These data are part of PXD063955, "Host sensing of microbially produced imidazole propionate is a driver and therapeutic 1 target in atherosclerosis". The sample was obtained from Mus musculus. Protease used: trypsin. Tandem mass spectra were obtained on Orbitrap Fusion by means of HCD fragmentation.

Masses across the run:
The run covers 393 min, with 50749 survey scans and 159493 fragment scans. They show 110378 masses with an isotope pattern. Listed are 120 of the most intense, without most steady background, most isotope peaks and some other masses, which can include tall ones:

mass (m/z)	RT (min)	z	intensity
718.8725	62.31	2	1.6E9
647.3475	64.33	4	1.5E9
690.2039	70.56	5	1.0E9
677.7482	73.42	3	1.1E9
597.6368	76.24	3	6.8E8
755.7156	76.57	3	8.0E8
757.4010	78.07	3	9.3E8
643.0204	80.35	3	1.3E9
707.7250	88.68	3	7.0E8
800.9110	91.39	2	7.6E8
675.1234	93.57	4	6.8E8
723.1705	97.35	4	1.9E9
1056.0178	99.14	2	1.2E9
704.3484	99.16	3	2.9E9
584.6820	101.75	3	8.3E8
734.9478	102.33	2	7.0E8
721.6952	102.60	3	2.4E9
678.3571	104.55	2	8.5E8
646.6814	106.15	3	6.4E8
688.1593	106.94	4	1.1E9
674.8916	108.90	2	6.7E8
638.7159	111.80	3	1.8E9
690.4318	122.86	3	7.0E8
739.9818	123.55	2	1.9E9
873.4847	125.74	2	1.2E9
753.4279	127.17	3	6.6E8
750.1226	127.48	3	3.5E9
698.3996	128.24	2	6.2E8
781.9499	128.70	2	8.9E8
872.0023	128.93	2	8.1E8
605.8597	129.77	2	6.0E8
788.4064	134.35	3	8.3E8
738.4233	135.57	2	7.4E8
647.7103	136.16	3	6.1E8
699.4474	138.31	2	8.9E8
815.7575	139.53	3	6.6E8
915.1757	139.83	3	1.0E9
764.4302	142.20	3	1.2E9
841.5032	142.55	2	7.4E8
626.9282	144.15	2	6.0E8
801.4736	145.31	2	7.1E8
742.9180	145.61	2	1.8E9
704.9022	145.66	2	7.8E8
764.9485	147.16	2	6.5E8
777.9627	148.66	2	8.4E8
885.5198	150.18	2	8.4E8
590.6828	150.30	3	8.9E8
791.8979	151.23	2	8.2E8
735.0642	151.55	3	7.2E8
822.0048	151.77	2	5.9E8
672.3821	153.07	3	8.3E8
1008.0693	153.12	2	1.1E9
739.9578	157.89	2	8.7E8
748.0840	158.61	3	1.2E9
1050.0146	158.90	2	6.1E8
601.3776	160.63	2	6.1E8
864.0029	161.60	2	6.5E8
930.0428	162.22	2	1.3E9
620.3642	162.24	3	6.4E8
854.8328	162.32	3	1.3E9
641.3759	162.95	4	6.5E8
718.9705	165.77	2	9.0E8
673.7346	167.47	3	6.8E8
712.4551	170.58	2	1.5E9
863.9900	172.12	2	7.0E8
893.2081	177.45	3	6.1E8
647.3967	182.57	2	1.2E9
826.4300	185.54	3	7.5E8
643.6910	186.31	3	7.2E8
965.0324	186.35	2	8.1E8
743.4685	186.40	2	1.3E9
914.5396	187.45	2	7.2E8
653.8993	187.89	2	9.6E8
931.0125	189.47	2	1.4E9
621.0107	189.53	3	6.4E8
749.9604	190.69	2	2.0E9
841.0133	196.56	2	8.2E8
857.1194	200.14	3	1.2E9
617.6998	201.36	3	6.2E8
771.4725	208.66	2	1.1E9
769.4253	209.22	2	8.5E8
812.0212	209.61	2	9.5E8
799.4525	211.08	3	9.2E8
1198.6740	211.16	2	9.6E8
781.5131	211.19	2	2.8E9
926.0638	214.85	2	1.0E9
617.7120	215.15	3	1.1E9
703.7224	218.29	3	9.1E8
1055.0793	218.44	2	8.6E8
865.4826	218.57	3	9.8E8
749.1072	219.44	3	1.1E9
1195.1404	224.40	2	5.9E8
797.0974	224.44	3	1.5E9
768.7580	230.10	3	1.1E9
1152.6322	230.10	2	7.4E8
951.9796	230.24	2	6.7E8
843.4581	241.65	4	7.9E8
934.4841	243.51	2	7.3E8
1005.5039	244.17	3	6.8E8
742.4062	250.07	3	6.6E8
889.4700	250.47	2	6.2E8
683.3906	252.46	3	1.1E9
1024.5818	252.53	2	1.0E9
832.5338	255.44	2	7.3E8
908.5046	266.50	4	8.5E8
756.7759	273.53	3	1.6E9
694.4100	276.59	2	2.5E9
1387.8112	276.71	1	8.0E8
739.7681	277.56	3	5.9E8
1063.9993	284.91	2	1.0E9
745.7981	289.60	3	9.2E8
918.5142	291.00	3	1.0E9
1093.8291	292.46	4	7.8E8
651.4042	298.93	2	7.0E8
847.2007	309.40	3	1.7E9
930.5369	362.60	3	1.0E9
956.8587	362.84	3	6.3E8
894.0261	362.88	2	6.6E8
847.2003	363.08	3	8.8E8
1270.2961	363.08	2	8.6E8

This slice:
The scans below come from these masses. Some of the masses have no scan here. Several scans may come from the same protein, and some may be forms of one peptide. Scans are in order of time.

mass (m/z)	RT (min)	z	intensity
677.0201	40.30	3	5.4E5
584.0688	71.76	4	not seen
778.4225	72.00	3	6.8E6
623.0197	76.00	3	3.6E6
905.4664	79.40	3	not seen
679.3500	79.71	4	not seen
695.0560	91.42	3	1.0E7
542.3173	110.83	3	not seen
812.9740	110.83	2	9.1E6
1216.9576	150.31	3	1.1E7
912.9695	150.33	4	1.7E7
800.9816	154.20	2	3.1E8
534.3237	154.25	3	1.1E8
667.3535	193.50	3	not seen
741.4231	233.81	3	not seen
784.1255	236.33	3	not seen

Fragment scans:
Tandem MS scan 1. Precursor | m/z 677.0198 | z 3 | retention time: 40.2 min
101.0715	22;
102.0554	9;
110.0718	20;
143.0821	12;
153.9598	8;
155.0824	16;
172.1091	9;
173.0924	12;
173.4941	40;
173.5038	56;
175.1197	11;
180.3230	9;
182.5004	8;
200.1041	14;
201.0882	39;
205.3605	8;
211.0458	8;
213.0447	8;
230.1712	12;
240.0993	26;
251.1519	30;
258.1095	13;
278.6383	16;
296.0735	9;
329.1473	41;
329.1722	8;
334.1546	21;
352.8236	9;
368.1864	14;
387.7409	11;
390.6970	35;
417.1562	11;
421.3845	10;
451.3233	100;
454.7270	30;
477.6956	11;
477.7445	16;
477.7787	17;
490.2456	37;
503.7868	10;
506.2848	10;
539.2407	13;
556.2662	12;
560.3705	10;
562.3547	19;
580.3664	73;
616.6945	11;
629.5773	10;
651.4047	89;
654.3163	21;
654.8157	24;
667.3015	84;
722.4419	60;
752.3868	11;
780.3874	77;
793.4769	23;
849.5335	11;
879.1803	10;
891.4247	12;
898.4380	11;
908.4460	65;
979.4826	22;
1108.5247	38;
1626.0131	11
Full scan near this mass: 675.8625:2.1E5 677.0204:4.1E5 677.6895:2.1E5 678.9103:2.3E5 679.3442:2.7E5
Identified fragments:
| m/z | ion |
|---|---|
| 451.3233 | y1+ +K[TMTpro] |
| 580.3664 | y2+ +E |
| 651.4047 | y3+ +A |
| 722.4419 | y4+ +A |
| 793.4769 | y5+ +A |
| 251.1519 | b2+ +HL |
| 539.2407 | b4+ +C[Carbamidomethyl]Q |
| 667.3015 | b5+ +Q |
| 334.1546 | b5++ |
| 780.3874 | b6+ +L |
| 390.6970 | b6++ |
| 908.4460 | b7+ +Q |
| 454.7270 | b7++ |
| 979.4826 | b8+ +A |
| 490.2456 | b8++ |
| 1108.5247 | b9+ +E |
| 654.3163 | b11++ +QA |
| 562.3547 | y2-H2O+ |
| 891.4247 | b7-NH3+ |
| 752.3868 | a6+ |
| 143.0821 | int. AA |
| 172.1091 | int. QA-CO |
| 173.0924 | int. AE-CO |
| 200.1041 | int. QA |
| 201.0882 | int. AE |
| 240.0993 | int. EQ-H2O |
| 258.1095 | int. EQ |
| 329.1473 | int. QAE |
| 417.1562 | int. C[Carbamidomethyl]QQ |
| 101.0715 | Imm-Q |
| 102.0554 | Imm-E |
| 110.0718 | Imm-H |
| 654.8157 | b11++ isotope |
Peptide matches: {"HLC[Carbamidomethyl]QQLQAEQAAAEK[TMTpro]": "99%"}

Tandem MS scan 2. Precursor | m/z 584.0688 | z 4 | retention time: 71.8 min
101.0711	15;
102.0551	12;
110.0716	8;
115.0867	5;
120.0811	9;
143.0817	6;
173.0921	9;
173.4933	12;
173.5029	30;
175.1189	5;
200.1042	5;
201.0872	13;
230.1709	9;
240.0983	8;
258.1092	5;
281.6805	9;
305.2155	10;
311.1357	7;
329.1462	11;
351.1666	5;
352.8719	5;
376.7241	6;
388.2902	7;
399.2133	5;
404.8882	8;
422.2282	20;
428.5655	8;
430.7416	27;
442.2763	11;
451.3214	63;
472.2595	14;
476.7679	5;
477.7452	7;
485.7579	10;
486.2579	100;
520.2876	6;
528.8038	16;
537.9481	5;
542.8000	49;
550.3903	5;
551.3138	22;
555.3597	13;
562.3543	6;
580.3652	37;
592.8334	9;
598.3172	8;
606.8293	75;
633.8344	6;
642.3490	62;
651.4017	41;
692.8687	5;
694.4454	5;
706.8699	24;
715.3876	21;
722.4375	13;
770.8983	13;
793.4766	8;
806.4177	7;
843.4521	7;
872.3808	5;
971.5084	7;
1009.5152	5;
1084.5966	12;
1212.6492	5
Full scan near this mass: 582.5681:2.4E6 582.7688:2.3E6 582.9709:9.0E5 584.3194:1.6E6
Relative to scan 1, the neutral mass is about 304.21 Da heavier. The peaks in common include that scan's y1+, y2+, y3+, y4+ and y5+. Moved by the same mass, divided by the ion's charge: scan 1's b2+ to 555.3597, b4+ to 843.4521, b5+ to 971.5084, b5++ to 486.2579, b6+ to 1084.5966.
Identified fragments:
| m/z | ion |
|---|---|
| 451.3214 | y1+ +K[TMTpro] |
| 580.3652 | y2+ +E |
| 651.4017 | y3+ +A |
| 722.4375 | y4+ +A |
| 793.4766 | y5+ +A |
| 442.2763 | b1+ +[TMTpro]-H |
| 555.3597 | b2+ +L |
| 715.3876 | b3+ +C[Carbamidomethyl] |
| 843.4521 | b4+ +Q |
| 422.2282 | b4++ |
| 971.5084 | b5+ +Q |
| 486.2579 | b5++ |
| 1084.5966 | b6+ +L |
| 542.8000 | b6++ |
| 1212.6492 | b7+ +Q |
| 606.8293 | b7++ |
| 642.3490 | b8++ +A |
| 706.8699 | b9++ +E |
| 770.8983 | b10++ +Q |
| 806.4177 | b11++ +A |
| 562.3543 | y2-H2O+ |
| 281.6805 | y2-H2O++ |
| 477.7452 | b5-NH3++ |
| 598.3172 | b7-NH3++ |
| 633.8344 | b8-NH3++ |
| 115.0867 | int. AA-CO |
| 143.0817 | int. AA |
| 173.0921 | int. AE-CO |
| 200.1042 | int. QA |
| 201.0872 | int. AE |
| 240.0983 | int. EQ-H2O |
| 258.1092 | int. EQ |
| 311.1357 | int. QAE-H2O |
| 329.1462 | int. QAE |
| 101.0711 | Imm-Q |
| 102.0551 | Imm-E |
| 110.0716 | Imm-H |
| 305.2155 | cleaved tag |
Peptide matches: {"[TMTpro]-HLC[Carbamidomethyl]QQLQAEQAAAEK[TMTpro]": "99%"}

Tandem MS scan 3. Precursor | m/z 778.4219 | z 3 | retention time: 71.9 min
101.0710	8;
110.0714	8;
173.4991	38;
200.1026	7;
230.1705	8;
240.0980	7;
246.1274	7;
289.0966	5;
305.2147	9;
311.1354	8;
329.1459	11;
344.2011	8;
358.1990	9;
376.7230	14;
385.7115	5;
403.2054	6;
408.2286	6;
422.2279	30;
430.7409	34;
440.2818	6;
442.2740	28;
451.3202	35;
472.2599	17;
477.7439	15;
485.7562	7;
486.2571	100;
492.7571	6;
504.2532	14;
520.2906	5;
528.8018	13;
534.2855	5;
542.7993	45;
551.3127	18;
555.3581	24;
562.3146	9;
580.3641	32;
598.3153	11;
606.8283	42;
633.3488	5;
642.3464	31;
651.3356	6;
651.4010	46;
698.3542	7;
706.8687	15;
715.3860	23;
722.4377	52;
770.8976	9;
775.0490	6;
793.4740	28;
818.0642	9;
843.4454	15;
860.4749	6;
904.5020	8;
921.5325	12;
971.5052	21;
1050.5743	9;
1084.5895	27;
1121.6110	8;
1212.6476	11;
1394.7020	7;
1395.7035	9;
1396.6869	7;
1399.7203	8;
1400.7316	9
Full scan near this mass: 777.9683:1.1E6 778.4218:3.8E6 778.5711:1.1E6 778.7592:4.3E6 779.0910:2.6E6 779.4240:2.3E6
Same neutral mass as scan 2, at another charge and at about the same time. The peaks in common include that scan's b8++, b9++, b10++, y1+, y2+, y3+, y4+ and y5+.
Identified fragments:
| m/z | ion |
|---|---|
| 451.3202 | y1+ +K[TMTpro] |
| 580.3641 | y2+ +E |
| 651.4010 | y3+ +A |
| 722.4377 | y4+ +A |
| 793.4740 | y5+ +A |
| 921.5325 | y6+ +Q |
| 1050.5743 | y7+ +E |
| 1121.6110 | y8+ +A |
| 442.2740 | b1+ +[TMTpro]-H |
| 555.3581 | b2+ +L |
| 715.3860 | b3+ +C[Carbamidomethyl] |
| 358.1990 | b3++ |
| 843.4454 | b4+ +Q |
| 422.2279 | b4++ |
| 971.5052 | b5+ +Q |
| 486.2571 | b5++ |
| 1084.5895 | b6+ +L |
| 542.7993 | b6++ |
| 1212.6476 | b7+ +Q |
| 606.8283 | b7++ |
| 642.3464 | b8++ +A |
| 706.8687 | b9++ +E |
| 770.8976 | b10++ +Q |
| 904.5020 | y6-NH3+ |
| 477.7439 | b5-NH3++ |
| 534.2855 | b6-NH3++ |
| 598.3153 | b7-NH3++ |
| 1395.7035 | b9-NH3+ |
| 698.3542 | b9-NH3++ |
| 200.1026 | int. QA |
| 289.0966 | int. C[Carbamidomethyl]Q |
| 311.1354 | int. QAE-H2O |
| 329.1459 | int. QAE |
| 101.0710 | Imm-Q |
| 110.0714 | Imm-H |
| 305.2147 | cleaved tag |
Peptide matches: {"[TMTpro]-HLC[Carbamidomethyl]QQLQAEQAAAEK[TMTpro]": "99%"}

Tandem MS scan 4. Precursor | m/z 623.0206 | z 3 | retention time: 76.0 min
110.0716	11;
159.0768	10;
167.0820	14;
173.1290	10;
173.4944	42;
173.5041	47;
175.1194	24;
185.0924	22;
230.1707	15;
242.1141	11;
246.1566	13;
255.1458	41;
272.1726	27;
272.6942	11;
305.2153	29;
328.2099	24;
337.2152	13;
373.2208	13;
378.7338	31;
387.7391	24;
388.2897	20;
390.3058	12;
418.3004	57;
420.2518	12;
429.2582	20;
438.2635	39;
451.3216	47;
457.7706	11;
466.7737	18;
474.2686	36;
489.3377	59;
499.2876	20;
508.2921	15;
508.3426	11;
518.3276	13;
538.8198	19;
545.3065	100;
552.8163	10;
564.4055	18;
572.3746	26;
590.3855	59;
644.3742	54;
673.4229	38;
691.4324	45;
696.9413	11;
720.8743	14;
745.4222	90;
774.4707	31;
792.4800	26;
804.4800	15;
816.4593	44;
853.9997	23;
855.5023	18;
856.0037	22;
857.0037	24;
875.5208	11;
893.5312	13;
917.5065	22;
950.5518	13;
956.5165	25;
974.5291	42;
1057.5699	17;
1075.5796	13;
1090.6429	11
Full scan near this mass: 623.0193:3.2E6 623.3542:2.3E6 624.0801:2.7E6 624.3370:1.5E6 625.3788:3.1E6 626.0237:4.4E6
Identified fragments:
| m/z | ion |
|---|---|
| 175.1194 | y1+ +R |
| 272.1726 | y2+ +P |
| 373.2208 | y3+ +T |
| 474.2686 | y4+ +T |
| 545.3065 | y5+ +A |
| 644.3742 | y6+ +V |
| 745.4222 | y7+ +T |
| 816.4593 | y8+ +A |
| 917.5065 | y9+ +T |
| 974.5291 | y10+ +G |
| 1075.5796 | y11+ +T |
| 418.3004 | b1+ +[TMTpro]-I |
| 489.3377 | b2+ +A |
| 590.3855 | b3+ +T |
| 691.4324 | b4+ +T |
| 792.4800 | b5+ +T |
| 893.5312 | b6+ +T |
| 950.5518 | b7+ +G |
| 255.1458 | y2-NH3+ |
| 956.5165 | y10-H2O+ |
| 1057.5699 | y11-H2O+ |
| 572.3746 | b3-H2O+ |
| 673.4229 | b4-H2O+ |
| 774.4707 | b5-H2O+ |
| 875.5208 | b6-H2O+ |
| 390.3058 | a1+ |
| 159.0768 | int. TG |
| 305.2153 | cleaved tag |
Peptide matches: {"[TMTpro]-IATTTTGTATVATTPR": "99%"}

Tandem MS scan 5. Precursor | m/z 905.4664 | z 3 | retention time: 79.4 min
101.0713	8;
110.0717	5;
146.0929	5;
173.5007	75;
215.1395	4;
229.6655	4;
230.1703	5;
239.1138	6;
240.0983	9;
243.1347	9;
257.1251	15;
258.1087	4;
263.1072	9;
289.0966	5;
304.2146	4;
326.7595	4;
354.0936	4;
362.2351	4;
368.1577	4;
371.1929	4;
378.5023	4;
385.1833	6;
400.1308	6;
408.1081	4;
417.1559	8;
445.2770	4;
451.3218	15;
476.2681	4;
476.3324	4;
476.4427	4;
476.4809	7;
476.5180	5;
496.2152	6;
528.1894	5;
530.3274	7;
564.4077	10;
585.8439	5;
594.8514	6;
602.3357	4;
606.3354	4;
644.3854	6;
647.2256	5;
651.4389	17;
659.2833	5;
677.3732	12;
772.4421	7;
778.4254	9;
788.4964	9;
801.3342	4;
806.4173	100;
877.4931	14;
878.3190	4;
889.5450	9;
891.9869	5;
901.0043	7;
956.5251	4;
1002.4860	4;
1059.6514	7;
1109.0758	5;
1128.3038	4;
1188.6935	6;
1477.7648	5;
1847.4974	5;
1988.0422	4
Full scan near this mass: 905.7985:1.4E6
Identified fragments:
| m/z | ion |
|---|---|
| 451.3218 | y1+ +K[TMTpro] |
| 564.4077 | y2+ +L |
| 651.4389 | y3+ +S |
| 788.4964 | y4+ +H |
| 889.5450 | y5+ +T |
| 445.2770 | y5++ |
| 1059.6514 | y7+ +GL |
| 530.3274 | y7++ |
| 1188.6935 | y8+ +E |
| 594.8514 | y8++ |
| 644.3854 | y9++ +V |
| 772.4421 | y11++ +QQ |
| 243.1347 | b2+ +LE |
| 371.1929 | b3+ +Q |
| 659.2833 | b5+ +QC[Carbamidomethyl] |
| 585.8439 | y8-H2O++ |
| 891.9869 | y13-NH3++ |
| 215.1395 | a2+ |
| 385.1833 | int. QQQ |
| 417.1559 | int. QQC[Carbamidomethyl] |
| 101.0713 | Imm-Q |
| 110.0717 | Imm-H |
Peptide matches: {"LEQQC[Carbamidomethyl]QQQQQQVEGLTHSLK[TMTpro]": "99%"}

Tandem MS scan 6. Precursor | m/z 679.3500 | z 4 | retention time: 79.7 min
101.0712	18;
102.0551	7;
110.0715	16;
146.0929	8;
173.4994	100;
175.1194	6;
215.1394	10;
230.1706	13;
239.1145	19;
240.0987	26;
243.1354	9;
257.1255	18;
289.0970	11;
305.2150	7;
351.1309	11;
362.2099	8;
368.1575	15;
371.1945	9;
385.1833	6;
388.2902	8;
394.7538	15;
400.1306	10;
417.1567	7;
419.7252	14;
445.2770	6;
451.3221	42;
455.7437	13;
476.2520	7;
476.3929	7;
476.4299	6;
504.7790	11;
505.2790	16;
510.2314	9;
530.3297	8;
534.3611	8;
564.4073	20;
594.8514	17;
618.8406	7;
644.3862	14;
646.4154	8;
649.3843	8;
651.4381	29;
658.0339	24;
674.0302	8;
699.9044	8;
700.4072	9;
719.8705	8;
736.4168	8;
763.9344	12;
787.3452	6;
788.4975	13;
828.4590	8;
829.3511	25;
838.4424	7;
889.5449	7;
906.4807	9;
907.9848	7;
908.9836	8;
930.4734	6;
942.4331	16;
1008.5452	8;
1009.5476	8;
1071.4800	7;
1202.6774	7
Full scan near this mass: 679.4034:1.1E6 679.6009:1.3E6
The same neutral mass as scan 5, in a different charge state and at about the same time. Shared peaks include that scan's y2+, y3+, y4+, y5+, y5++, y7++, y8++ and y9++.
Identified fragments:
| m/z | ion |
|---|---|
| 451.3221 | y1+ +K[TMTpro] |
| 564.4073 | y2+ +L |
| 651.4381 | y3+ +S |
| 788.4975 | y4+ +H |
| 394.7538 | y4++ |
| 889.5449 | y5+ +T |
| 445.2770 | y5++ |
| 530.3297 | y7++ +GL |
| 594.8514 | y8++ +E |
| 644.3862 | y9++ +V |
| 243.1354 | b2+ +LE |
| 371.1945 | b3+ +Q |
| 787.3452 | b6+ +QC[Carbamidomethyl]Q |
| 699.9044 | y10-NH3++ |
| 763.9344 | y11-NH3++ |
| 215.1394 | a2+ |
| 385.1833 | int. QQQ |
| 417.1567 | int. QQC[Carbamidomethyl] |
| 101.0712 | Imm-Q |
| 102.0551 | Imm-E |
| 110.0715 | Imm-H |
| 305.2150 | cleaved tag |
| 700.4072 | y10-NH3++ isotope |
Peptide matches: {"LEQQC[Carbamidomethyl]QQQQQQVEGLTHSLK[TMTpro]": "99%"}

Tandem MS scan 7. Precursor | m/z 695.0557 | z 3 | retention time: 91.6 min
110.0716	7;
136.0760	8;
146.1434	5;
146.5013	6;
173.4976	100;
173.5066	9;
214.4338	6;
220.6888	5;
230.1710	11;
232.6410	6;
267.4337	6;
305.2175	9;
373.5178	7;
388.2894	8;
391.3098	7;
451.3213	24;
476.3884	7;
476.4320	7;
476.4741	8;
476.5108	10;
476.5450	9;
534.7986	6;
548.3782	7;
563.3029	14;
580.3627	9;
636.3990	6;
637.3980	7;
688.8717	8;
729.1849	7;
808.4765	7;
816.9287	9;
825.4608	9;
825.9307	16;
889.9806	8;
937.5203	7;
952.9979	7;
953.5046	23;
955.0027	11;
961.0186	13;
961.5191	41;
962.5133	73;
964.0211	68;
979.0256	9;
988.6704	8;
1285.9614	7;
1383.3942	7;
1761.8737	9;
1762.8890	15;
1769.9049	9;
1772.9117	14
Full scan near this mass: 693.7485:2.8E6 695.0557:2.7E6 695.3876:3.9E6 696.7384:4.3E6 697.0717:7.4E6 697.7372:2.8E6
Identified fragments:
| m/z | ion |
|---|---|
| 451.3213 | y1+ +K[TMTpro] |
| 580.3627 | y2+ +E |
| 808.4765 | y4+ +EV |
| 937.5203 | y5+ +E |
| 825.4608 | y11++ |
| 563.3029 | b2+ +[TMTpro]-EE |
| 816.9287 | b11++ |
| 305.2175 | cleaved tag |
Peptide matches: {"[TMTpro]-EEVQSLREEVEK[TMTpro]": "85%", "other": "15%"}

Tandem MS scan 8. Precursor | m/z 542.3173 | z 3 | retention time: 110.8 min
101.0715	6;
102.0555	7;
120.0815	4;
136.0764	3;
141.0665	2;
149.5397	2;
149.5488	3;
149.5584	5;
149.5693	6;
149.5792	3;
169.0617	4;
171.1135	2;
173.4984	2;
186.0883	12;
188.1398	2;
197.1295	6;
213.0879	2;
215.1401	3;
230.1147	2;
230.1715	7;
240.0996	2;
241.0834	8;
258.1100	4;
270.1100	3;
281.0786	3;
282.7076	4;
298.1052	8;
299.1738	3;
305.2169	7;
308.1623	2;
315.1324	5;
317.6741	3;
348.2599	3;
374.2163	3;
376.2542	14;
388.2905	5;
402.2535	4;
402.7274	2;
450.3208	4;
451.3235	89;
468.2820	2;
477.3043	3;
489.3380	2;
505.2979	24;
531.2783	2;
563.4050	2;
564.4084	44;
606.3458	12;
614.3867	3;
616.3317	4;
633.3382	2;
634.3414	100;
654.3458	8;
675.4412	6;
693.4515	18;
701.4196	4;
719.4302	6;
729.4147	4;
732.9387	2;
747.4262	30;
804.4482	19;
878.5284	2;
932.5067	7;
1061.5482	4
Identified fragments:
| m/z | ion |
|---|---|
| 451.3235 | y1+ +K[TMTpro] |
| 564.4084 | y2+ +L |
| 282.7076 | y2++ |
| 693.4515 | y3+ +E |
| 878.5284 | y5+ +GQ |
| 376.2542 | b1+ +[TMTpro]-A |
| 505.2979 | b2+ +E |
| 634.3414 | b3+ +E |
| 747.4262 | b4+ +L |
| 804.4482 | b5+ +G |
| 932.5067 | b6+ +Q |
| 1061.5482 | b7+ +E |
| 675.4412 | y3-H2O+ |
| 402.2535 | y4-H2O++ |
| 616.3317 | b3-H2O+ |
| 729.4147 | b4-H2O+ |
| 348.2599 | a1+ |
| 477.3043 | a2+ |
| 606.3458 | a3+ |
| 719.4302 | a4+ |
| 171.1135 | int. LG |
| 186.0883 | int. GQ |
| 230.1147 | int. QE-CO |
| 240.0996 | int. QE-H2O |
| 258.1100 | int. QE |
| 299.1738 | int. LGQ |
| 315.1324 | int. GQE |
| 101.0715 | Imm-Q |
| 102.0555 | Imm-E |
| 305.2169 | cleaved tag |
Peptide matches: {"[TMTpro]-AEELGQELK[TMTpro]": "99%"}

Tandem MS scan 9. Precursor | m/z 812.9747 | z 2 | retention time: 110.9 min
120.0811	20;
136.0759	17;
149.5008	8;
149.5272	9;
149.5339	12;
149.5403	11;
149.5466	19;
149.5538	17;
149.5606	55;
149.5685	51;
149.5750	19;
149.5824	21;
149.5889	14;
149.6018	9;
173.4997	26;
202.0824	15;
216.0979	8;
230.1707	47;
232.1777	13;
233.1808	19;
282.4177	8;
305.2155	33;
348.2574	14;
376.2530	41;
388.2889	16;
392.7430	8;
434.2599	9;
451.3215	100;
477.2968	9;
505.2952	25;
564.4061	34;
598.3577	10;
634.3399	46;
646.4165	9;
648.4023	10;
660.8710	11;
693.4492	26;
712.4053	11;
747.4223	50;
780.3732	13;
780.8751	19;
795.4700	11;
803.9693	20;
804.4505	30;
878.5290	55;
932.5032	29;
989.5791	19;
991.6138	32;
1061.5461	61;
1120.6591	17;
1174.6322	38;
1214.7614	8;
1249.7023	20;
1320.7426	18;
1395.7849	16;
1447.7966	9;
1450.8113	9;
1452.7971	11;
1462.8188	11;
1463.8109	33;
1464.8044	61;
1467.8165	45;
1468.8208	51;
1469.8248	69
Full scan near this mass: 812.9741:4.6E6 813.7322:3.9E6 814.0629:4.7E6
The same neutral mass as scan 8, at another charge and at about the same time. The peaks in common include that scan's b4+, b5+, b6+, b7+, y1+, y2+, y3+ and y5+.
Identified fragments:
| m/z | ion |
|---|---|
| 451.3215 | y1+ +K[TMTpro] |
| 564.4061 | y2+ +L |
| 693.4492 | y3+ +E |
| 878.5290 | y5+ +GQ |
| 991.6138 | y6+ +L |
| 1120.6591 | y7+ +E |
| 1249.7023 | y8+ +E |
| 376.2530 | b1+ +[TMTpro]-A |
| 505.2952 | b2+ +E |
| 634.3399 | b3+ +E |
| 747.4223 | b4+ +L |
| 804.4505 | b5+ +G |
| 932.5032 | b6+ +Q |
| 1061.5461 | b7+ +E |
| 1174.6322 | b8+ +L |
| 348.2574 | a1+ |
| 477.2968 | a2+ |
| 803.9693 | parent-H2O++ |
| 305.2155 | cleaved tag |
Peptide matches: {"[TMTpro]-AEELGQELK[TMTpro]": "99%"}

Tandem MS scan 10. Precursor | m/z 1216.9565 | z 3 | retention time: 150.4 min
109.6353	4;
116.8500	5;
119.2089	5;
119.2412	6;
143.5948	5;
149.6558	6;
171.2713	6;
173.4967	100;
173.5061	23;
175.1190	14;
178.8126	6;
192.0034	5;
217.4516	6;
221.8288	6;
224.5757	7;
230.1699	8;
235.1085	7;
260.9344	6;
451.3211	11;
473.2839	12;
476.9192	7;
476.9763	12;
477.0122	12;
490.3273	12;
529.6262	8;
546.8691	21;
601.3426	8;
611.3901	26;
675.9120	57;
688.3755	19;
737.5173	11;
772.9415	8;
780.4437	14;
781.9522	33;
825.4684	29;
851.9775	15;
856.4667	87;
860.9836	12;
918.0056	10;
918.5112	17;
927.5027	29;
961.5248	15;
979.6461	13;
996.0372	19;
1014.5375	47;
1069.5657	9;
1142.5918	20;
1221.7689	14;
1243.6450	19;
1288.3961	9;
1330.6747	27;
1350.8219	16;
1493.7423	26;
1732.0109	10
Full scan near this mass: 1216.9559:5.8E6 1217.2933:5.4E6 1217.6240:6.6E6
Identified fragments:
| m/z | ion |
|---|---|
| 175.1190 | y1+ +R |
| 473.2839 | y4+ +ANL |
| 601.3426 | y5+ +Q |
| 688.3755 | y6+ +S |
| 856.4667 | y8+ +PA |
| 927.5027 | y9+ +A |
| 1014.5375 | y10+ +S |
| 1142.5918 | y11+ +Q |
| 1243.6450 | y12+ +T |
| 1330.6747 | y13+ +S |
| 1493.7423 | y14+ +Y |
| 737.5173 | b1+ +[TMTpro]-K[TMTpro] |
| 979.6461 | b3+ +LE |
| 490.3273 | b3++ |
| 546.8691 | b4++ +L |
| 1221.7689 | b5+ +E |
| 611.3901 | b5++ |
| 1350.8219 | b6+ +E |
| 675.9120 | b6++ |
| 781.9522 | b8++ +PD |
| 825.4684 | b9++ +S |
| 860.9836 | b10++ +A |
| 918.0056 | b11++ +N |
| 961.5248 | b12++ +S |
| 772.9415 | b8-H2O++ |
| 851.9775 | b10-H2O++ |
| 996.0372 | b13-H2O++ |
| 1069.5657 | b14-H2O++ |
| 235.1085 | int. SF |
| 918.5112 | b11++ isotope |
Peptide matches: {"[TMTpro]-K[TMTpro]LELEEPDSANSSFYSTQSAPASQANLR": "99%"}

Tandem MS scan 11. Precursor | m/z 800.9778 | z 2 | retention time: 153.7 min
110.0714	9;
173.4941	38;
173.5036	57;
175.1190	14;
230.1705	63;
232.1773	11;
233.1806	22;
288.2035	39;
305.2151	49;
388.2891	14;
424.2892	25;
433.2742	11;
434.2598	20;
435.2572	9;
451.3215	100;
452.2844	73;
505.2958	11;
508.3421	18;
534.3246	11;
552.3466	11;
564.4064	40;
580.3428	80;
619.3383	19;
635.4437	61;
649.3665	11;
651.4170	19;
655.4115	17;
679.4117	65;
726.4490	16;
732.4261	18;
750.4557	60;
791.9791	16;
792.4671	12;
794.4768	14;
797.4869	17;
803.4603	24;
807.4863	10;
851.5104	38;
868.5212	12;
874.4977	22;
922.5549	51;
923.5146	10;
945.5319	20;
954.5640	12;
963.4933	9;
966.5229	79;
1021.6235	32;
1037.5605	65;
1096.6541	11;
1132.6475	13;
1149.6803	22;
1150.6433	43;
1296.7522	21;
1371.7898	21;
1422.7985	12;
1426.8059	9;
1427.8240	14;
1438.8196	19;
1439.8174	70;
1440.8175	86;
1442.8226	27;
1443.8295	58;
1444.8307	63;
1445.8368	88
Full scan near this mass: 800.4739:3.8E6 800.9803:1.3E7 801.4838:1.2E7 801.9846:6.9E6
Identified fragments:
| m/z | ion |
|---|---|
| 451.3215 | y1+ +K[TMTpro] |
| 564.4064 | y2+ +L |
| 635.4437 | y3+ +A |
| 922.5549 | y6+ +ATD |
| 1021.6235 | y7+ +V |
| 1149.6803 | y8+ +Q |
| 452.2844 | b1+ +[TMTpro]-F |
| 580.3428 | b2+ +Q |
| 679.4117 | b3+ +V |
| 750.4557 | b4+ +A |
| 966.5229 | b6+ +TD |
| 1037.5605 | b7+ +A |
| 1150.6433 | b8+ +L |
| 424.2892 | a1+ |
| 552.3466 | a2+ |
| 651.4170 | a3+ |
| 791.9791 | parent-H2O++ |
| 792.4671 | parent-NH3++ |
| 305.2151 | cleaved tag |
Peptide matches: {"[TMTpro]-FQVATDALK[TMTpro]": "99%"}

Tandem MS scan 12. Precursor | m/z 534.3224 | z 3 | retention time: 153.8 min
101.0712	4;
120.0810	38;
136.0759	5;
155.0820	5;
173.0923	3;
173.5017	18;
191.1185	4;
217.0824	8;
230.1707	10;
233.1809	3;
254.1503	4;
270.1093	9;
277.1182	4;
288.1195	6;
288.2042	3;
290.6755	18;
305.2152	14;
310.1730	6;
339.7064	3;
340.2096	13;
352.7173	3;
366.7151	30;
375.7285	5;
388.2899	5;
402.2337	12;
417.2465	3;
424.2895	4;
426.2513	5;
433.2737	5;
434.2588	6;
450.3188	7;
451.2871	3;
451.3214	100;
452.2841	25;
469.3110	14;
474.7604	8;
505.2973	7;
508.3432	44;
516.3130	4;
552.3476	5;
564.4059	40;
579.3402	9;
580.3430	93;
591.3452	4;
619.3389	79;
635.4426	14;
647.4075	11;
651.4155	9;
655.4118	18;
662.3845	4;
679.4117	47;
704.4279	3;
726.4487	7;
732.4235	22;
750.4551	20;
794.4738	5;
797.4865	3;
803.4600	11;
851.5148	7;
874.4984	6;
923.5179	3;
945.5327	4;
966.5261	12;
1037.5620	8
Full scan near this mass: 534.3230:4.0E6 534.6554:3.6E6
Same neutral mass as scan 11, at another charge and at about the same time. Recurring here: that scan's b2+, b3+, b4+, b6+, b7+, y1+, y2+ and y3+.
Identified fragments:
| m/z | ion |
|---|---|
| 451.3214 | y1+ +K[TMTpro] |
| 564.4059 | y2+ +L |
| 635.4426 | y3+ +A |
| 851.5148 | y5+ +TD |
| 452.2841 | b1+ +[TMTpro]-F |
| 580.3430 | b2+ +Q |
| 679.4117 | b3+ +V |
| 750.4551 | b4+ +A |
| 966.5261 | b6+ +TD |
| 1037.5620 | b7+ +A |
| 662.3845 | b3-NH3+ |
| 424.2895 | a1+ |
| 552.3476 | a2+ |
| 651.4155 | a3+ |
| 155.0820 | int. AT-H2O |
| 173.0923 | int. AT |
| 217.0824 | int. TD |
| 270.1093 | int. ATD-H2O |
| 288.1195 | int. ATD |
| 101.0712 | Imm-Q |
| 120.0810 | Imm-F |
| 305.2152 | cleaved tag |
Peptide matches: {"[TMTpro]-FQVATDALK[TMTpro]": "99%"}

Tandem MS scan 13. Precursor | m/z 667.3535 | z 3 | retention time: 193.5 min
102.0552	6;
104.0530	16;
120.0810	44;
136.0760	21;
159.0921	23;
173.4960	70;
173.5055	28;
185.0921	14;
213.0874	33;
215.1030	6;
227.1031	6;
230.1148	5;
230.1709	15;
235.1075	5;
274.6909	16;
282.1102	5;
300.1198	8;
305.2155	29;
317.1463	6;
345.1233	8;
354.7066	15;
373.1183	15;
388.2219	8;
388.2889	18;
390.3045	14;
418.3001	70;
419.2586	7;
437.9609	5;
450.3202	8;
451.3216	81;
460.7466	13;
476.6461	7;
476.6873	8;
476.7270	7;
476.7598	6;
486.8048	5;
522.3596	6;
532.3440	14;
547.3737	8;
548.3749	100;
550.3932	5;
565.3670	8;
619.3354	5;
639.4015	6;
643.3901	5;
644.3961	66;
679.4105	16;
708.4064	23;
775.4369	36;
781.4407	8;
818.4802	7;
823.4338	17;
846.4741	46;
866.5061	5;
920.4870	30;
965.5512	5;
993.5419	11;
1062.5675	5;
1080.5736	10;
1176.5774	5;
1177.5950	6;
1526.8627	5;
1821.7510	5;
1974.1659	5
Identified fragments:
| m/z | ion |
|---|---|
| 451.3216 | y1+ +K[TMTpro] |
| 548.3749 | y2+ +P |
| 274.6909 | y2++ |
| 708.4064 | y3+ +C[Carbamidomethyl] |
| 354.7066 | y3++ |
| 823.4338 | y4+ +D |
| 920.4870 | y5+ +P |
| 460.7466 | y5++ |
| 418.3001 | b1+ +[TMTpro]-L |
| 644.3961 | b3+ +PE |
| 775.4369 | b4+ +M |
| 846.4741 | b5+ +A |
| 993.5419 | b6+ +F |
| 1080.5736 | b7+ +S |
| 1062.5675 | b7-H2O+ |
| 390.3045 | a1+ |
| 818.4802 | a5+ |
| 965.5512 | a6+ |
| 185.0921 | int. SP |
| 213.0874 | int. PD |
| 227.1031 | int. PE |
| 235.1075 | int. FS |
| 282.1102 | int. SPD-H2O |
| 300.1198 | int. SPD |
| 373.1183 | int. PDC[Carbamidomethyl] |
| 102.0552 | Imm-E |
| 104.0530 | Imm-M |
| 120.0810 | Imm-F |
| 305.2155 | cleaved tag |
Peptide matches: {"[TMTpro]-LPEMAFSPDC[Carbamidomethyl]PK[TMTpro]": "99%"}

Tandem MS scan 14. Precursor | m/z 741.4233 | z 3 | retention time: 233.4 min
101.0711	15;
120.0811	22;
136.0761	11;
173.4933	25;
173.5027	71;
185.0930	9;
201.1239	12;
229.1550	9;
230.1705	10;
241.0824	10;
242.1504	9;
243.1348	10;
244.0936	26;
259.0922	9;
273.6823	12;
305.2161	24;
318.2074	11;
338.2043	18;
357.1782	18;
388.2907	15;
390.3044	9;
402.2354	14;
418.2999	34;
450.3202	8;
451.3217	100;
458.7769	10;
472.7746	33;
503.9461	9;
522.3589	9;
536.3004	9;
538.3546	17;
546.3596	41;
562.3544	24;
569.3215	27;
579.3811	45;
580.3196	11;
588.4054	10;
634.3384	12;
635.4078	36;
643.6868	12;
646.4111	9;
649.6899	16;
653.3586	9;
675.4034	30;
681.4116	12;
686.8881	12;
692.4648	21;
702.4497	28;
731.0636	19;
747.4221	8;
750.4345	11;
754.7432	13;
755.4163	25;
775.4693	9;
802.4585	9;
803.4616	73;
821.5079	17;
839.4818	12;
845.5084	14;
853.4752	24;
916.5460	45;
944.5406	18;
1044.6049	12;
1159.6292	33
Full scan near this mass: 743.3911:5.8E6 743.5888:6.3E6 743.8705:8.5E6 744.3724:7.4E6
Identified fragments:
| m/z | ion |
|---|---|
| 451.3217 | y1+ +K[TMTpro] |
| 579.3811 | y2+ +Q |
| 692.4648 | y3+ +L |
| 821.5079 | y4+ +E |
| 418.2999 | b1+ +[TMTpro]-L |
| 546.3596 | b2+ +Q |
| 675.4034 | b3+ +E |
| 803.4616 | b4+ +Q |
| 916.5460 | b5+ +L |
| 1044.6049 | b6+ +Q |
| 1159.6292 | b7+ +D |
| 562.3544 | y2-NH3+ |
| 390.3044 | a1+ |
| 775.4693 | a4+ |
| 357.1782 | int. LQD |
| 101.0711 | Imm-Q |
| 305.2161 | cleaved tag |
Peptide matches: {"[TMTpro]-LQEQLQDLEELQK[TMTpro]": "99%"}

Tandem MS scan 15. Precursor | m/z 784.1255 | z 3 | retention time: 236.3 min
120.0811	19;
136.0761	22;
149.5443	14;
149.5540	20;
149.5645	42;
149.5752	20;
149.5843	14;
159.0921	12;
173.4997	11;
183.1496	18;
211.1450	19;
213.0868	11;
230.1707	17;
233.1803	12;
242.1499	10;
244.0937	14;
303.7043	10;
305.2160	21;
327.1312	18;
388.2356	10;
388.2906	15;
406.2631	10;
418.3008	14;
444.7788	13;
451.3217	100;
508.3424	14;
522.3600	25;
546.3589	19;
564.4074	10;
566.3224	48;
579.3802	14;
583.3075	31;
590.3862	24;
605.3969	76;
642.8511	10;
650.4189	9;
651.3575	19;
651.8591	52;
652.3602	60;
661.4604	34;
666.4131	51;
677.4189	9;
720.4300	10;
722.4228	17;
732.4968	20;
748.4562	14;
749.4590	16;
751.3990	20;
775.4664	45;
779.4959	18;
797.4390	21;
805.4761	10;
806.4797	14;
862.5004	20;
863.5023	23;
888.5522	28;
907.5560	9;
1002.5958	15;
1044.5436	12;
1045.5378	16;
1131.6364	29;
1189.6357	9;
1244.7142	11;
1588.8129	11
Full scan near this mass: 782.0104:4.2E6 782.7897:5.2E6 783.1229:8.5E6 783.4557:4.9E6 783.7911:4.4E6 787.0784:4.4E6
Identified fragments:
| m/z | ion |
|---|---|
| 451.3217 | y1+ +K[TMTpro] |
| 579.3802 | y2+ +Q |
| 666.4131 | y3+ +S |
| 779.4959 | y4+ +L |
| 907.5560 | y5+ +Q |
| 418.3008 | b1+ +[TMTpro]-L |
| 546.3589 | b2+ +Q |
| 775.4664 | b4+ +TQ |
| 888.5522 | b5+ +L |
| 1002.5958 | b6+ +N |
| 1131.6364 | b7+ +E |
| 1244.7142 | b8+ +L |
| 305.2160 | cleaved tag |
Peptide matches: {"[TMTpro]-LQTQLNELQAQLSQK[TMTpro]": "99%"}
Probable second peptide in the scan: [TMTpro]-TLASAGGPDNLVLLDPGK[TMTpro], 3+, precursor 782.79. Ions: y2+ 508.3424, b3+ 590.3862, y3+ 605.3969, b4+ 677.4189, b5+ 748.4562, b6+ 805.4761, b7+ 862.5004

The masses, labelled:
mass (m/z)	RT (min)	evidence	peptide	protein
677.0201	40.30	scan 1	HLC[Carbamidomethyl]QQLQAEQAAAEK[TMTpro]	Numa1
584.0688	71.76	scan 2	[TMTpro]-HLC[Carbamidomethyl]QQLQAEQAAAEK[TMTpro]	Numa1
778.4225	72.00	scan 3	[TMTpro]-HLC[Carbamidomethyl]QQLQAEQAAAEK[TMTpro]	Numa1
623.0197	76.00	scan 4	[TMTpro]-IATTTTGTATVATTPR	Numa1
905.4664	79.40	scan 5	LEQQC[Carbamidomethyl]QQQQQQVEGLTHSLK[TMTpro]	Numa1
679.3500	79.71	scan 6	LEQQC[Carbamidomethyl]QQQQQQVEGLTHSLK[TMTpro]	Numa1
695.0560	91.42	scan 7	[TMTpro]-EEVQSLREEVEK[TMTpro]	Numa1
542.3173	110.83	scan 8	[TMTpro]-AEELGQELK[TMTpro]	Numa1
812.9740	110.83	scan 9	[TMTpro]-AEELGQELK[TMTpro]	Numa1
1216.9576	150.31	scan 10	[TMTpro]-K[TMTpro]LELEEPDSANSSFYSTQSAPASQANLR	Numa1
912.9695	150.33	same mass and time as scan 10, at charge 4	[TMTpro]-K[TMTpro]LELEEPDSANSSFYSTQSAPASQANLR	Numa1
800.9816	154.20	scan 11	[TMTpro]-FQVATDALK[TMTpro]	Numa1
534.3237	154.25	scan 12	[TMTpro]-FQVATDALK[TMTpro]	Numa1
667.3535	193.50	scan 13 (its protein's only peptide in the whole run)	[TMTpro]-LPEMAFSPDC[Carbamidomethyl]PK[TMTpro]	Atg7 (rests on one peptide)
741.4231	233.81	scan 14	[TMTpro]-LQEQLQDLEELQK[TMTpro]	Numa1
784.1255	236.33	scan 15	[TMTpro]-LQTQLNELQAQLSQK[TMTpro]	Numa1

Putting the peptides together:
- Scans 1, 2, 3, 4, 5, 6, 7, 8, 9, 10, 11, 12, 14 and 15: 9 peptides of Nuclear mitotic apparatus protein 1 (Numa1, E9Q7G0). These scans cover residues 1128-1147, 1288-1299, 1318-1326, 1361-1375, 1571-1585, 1613-1625, 1682-1690, 1804-1831 and 2072-2087 of its 2094 residues.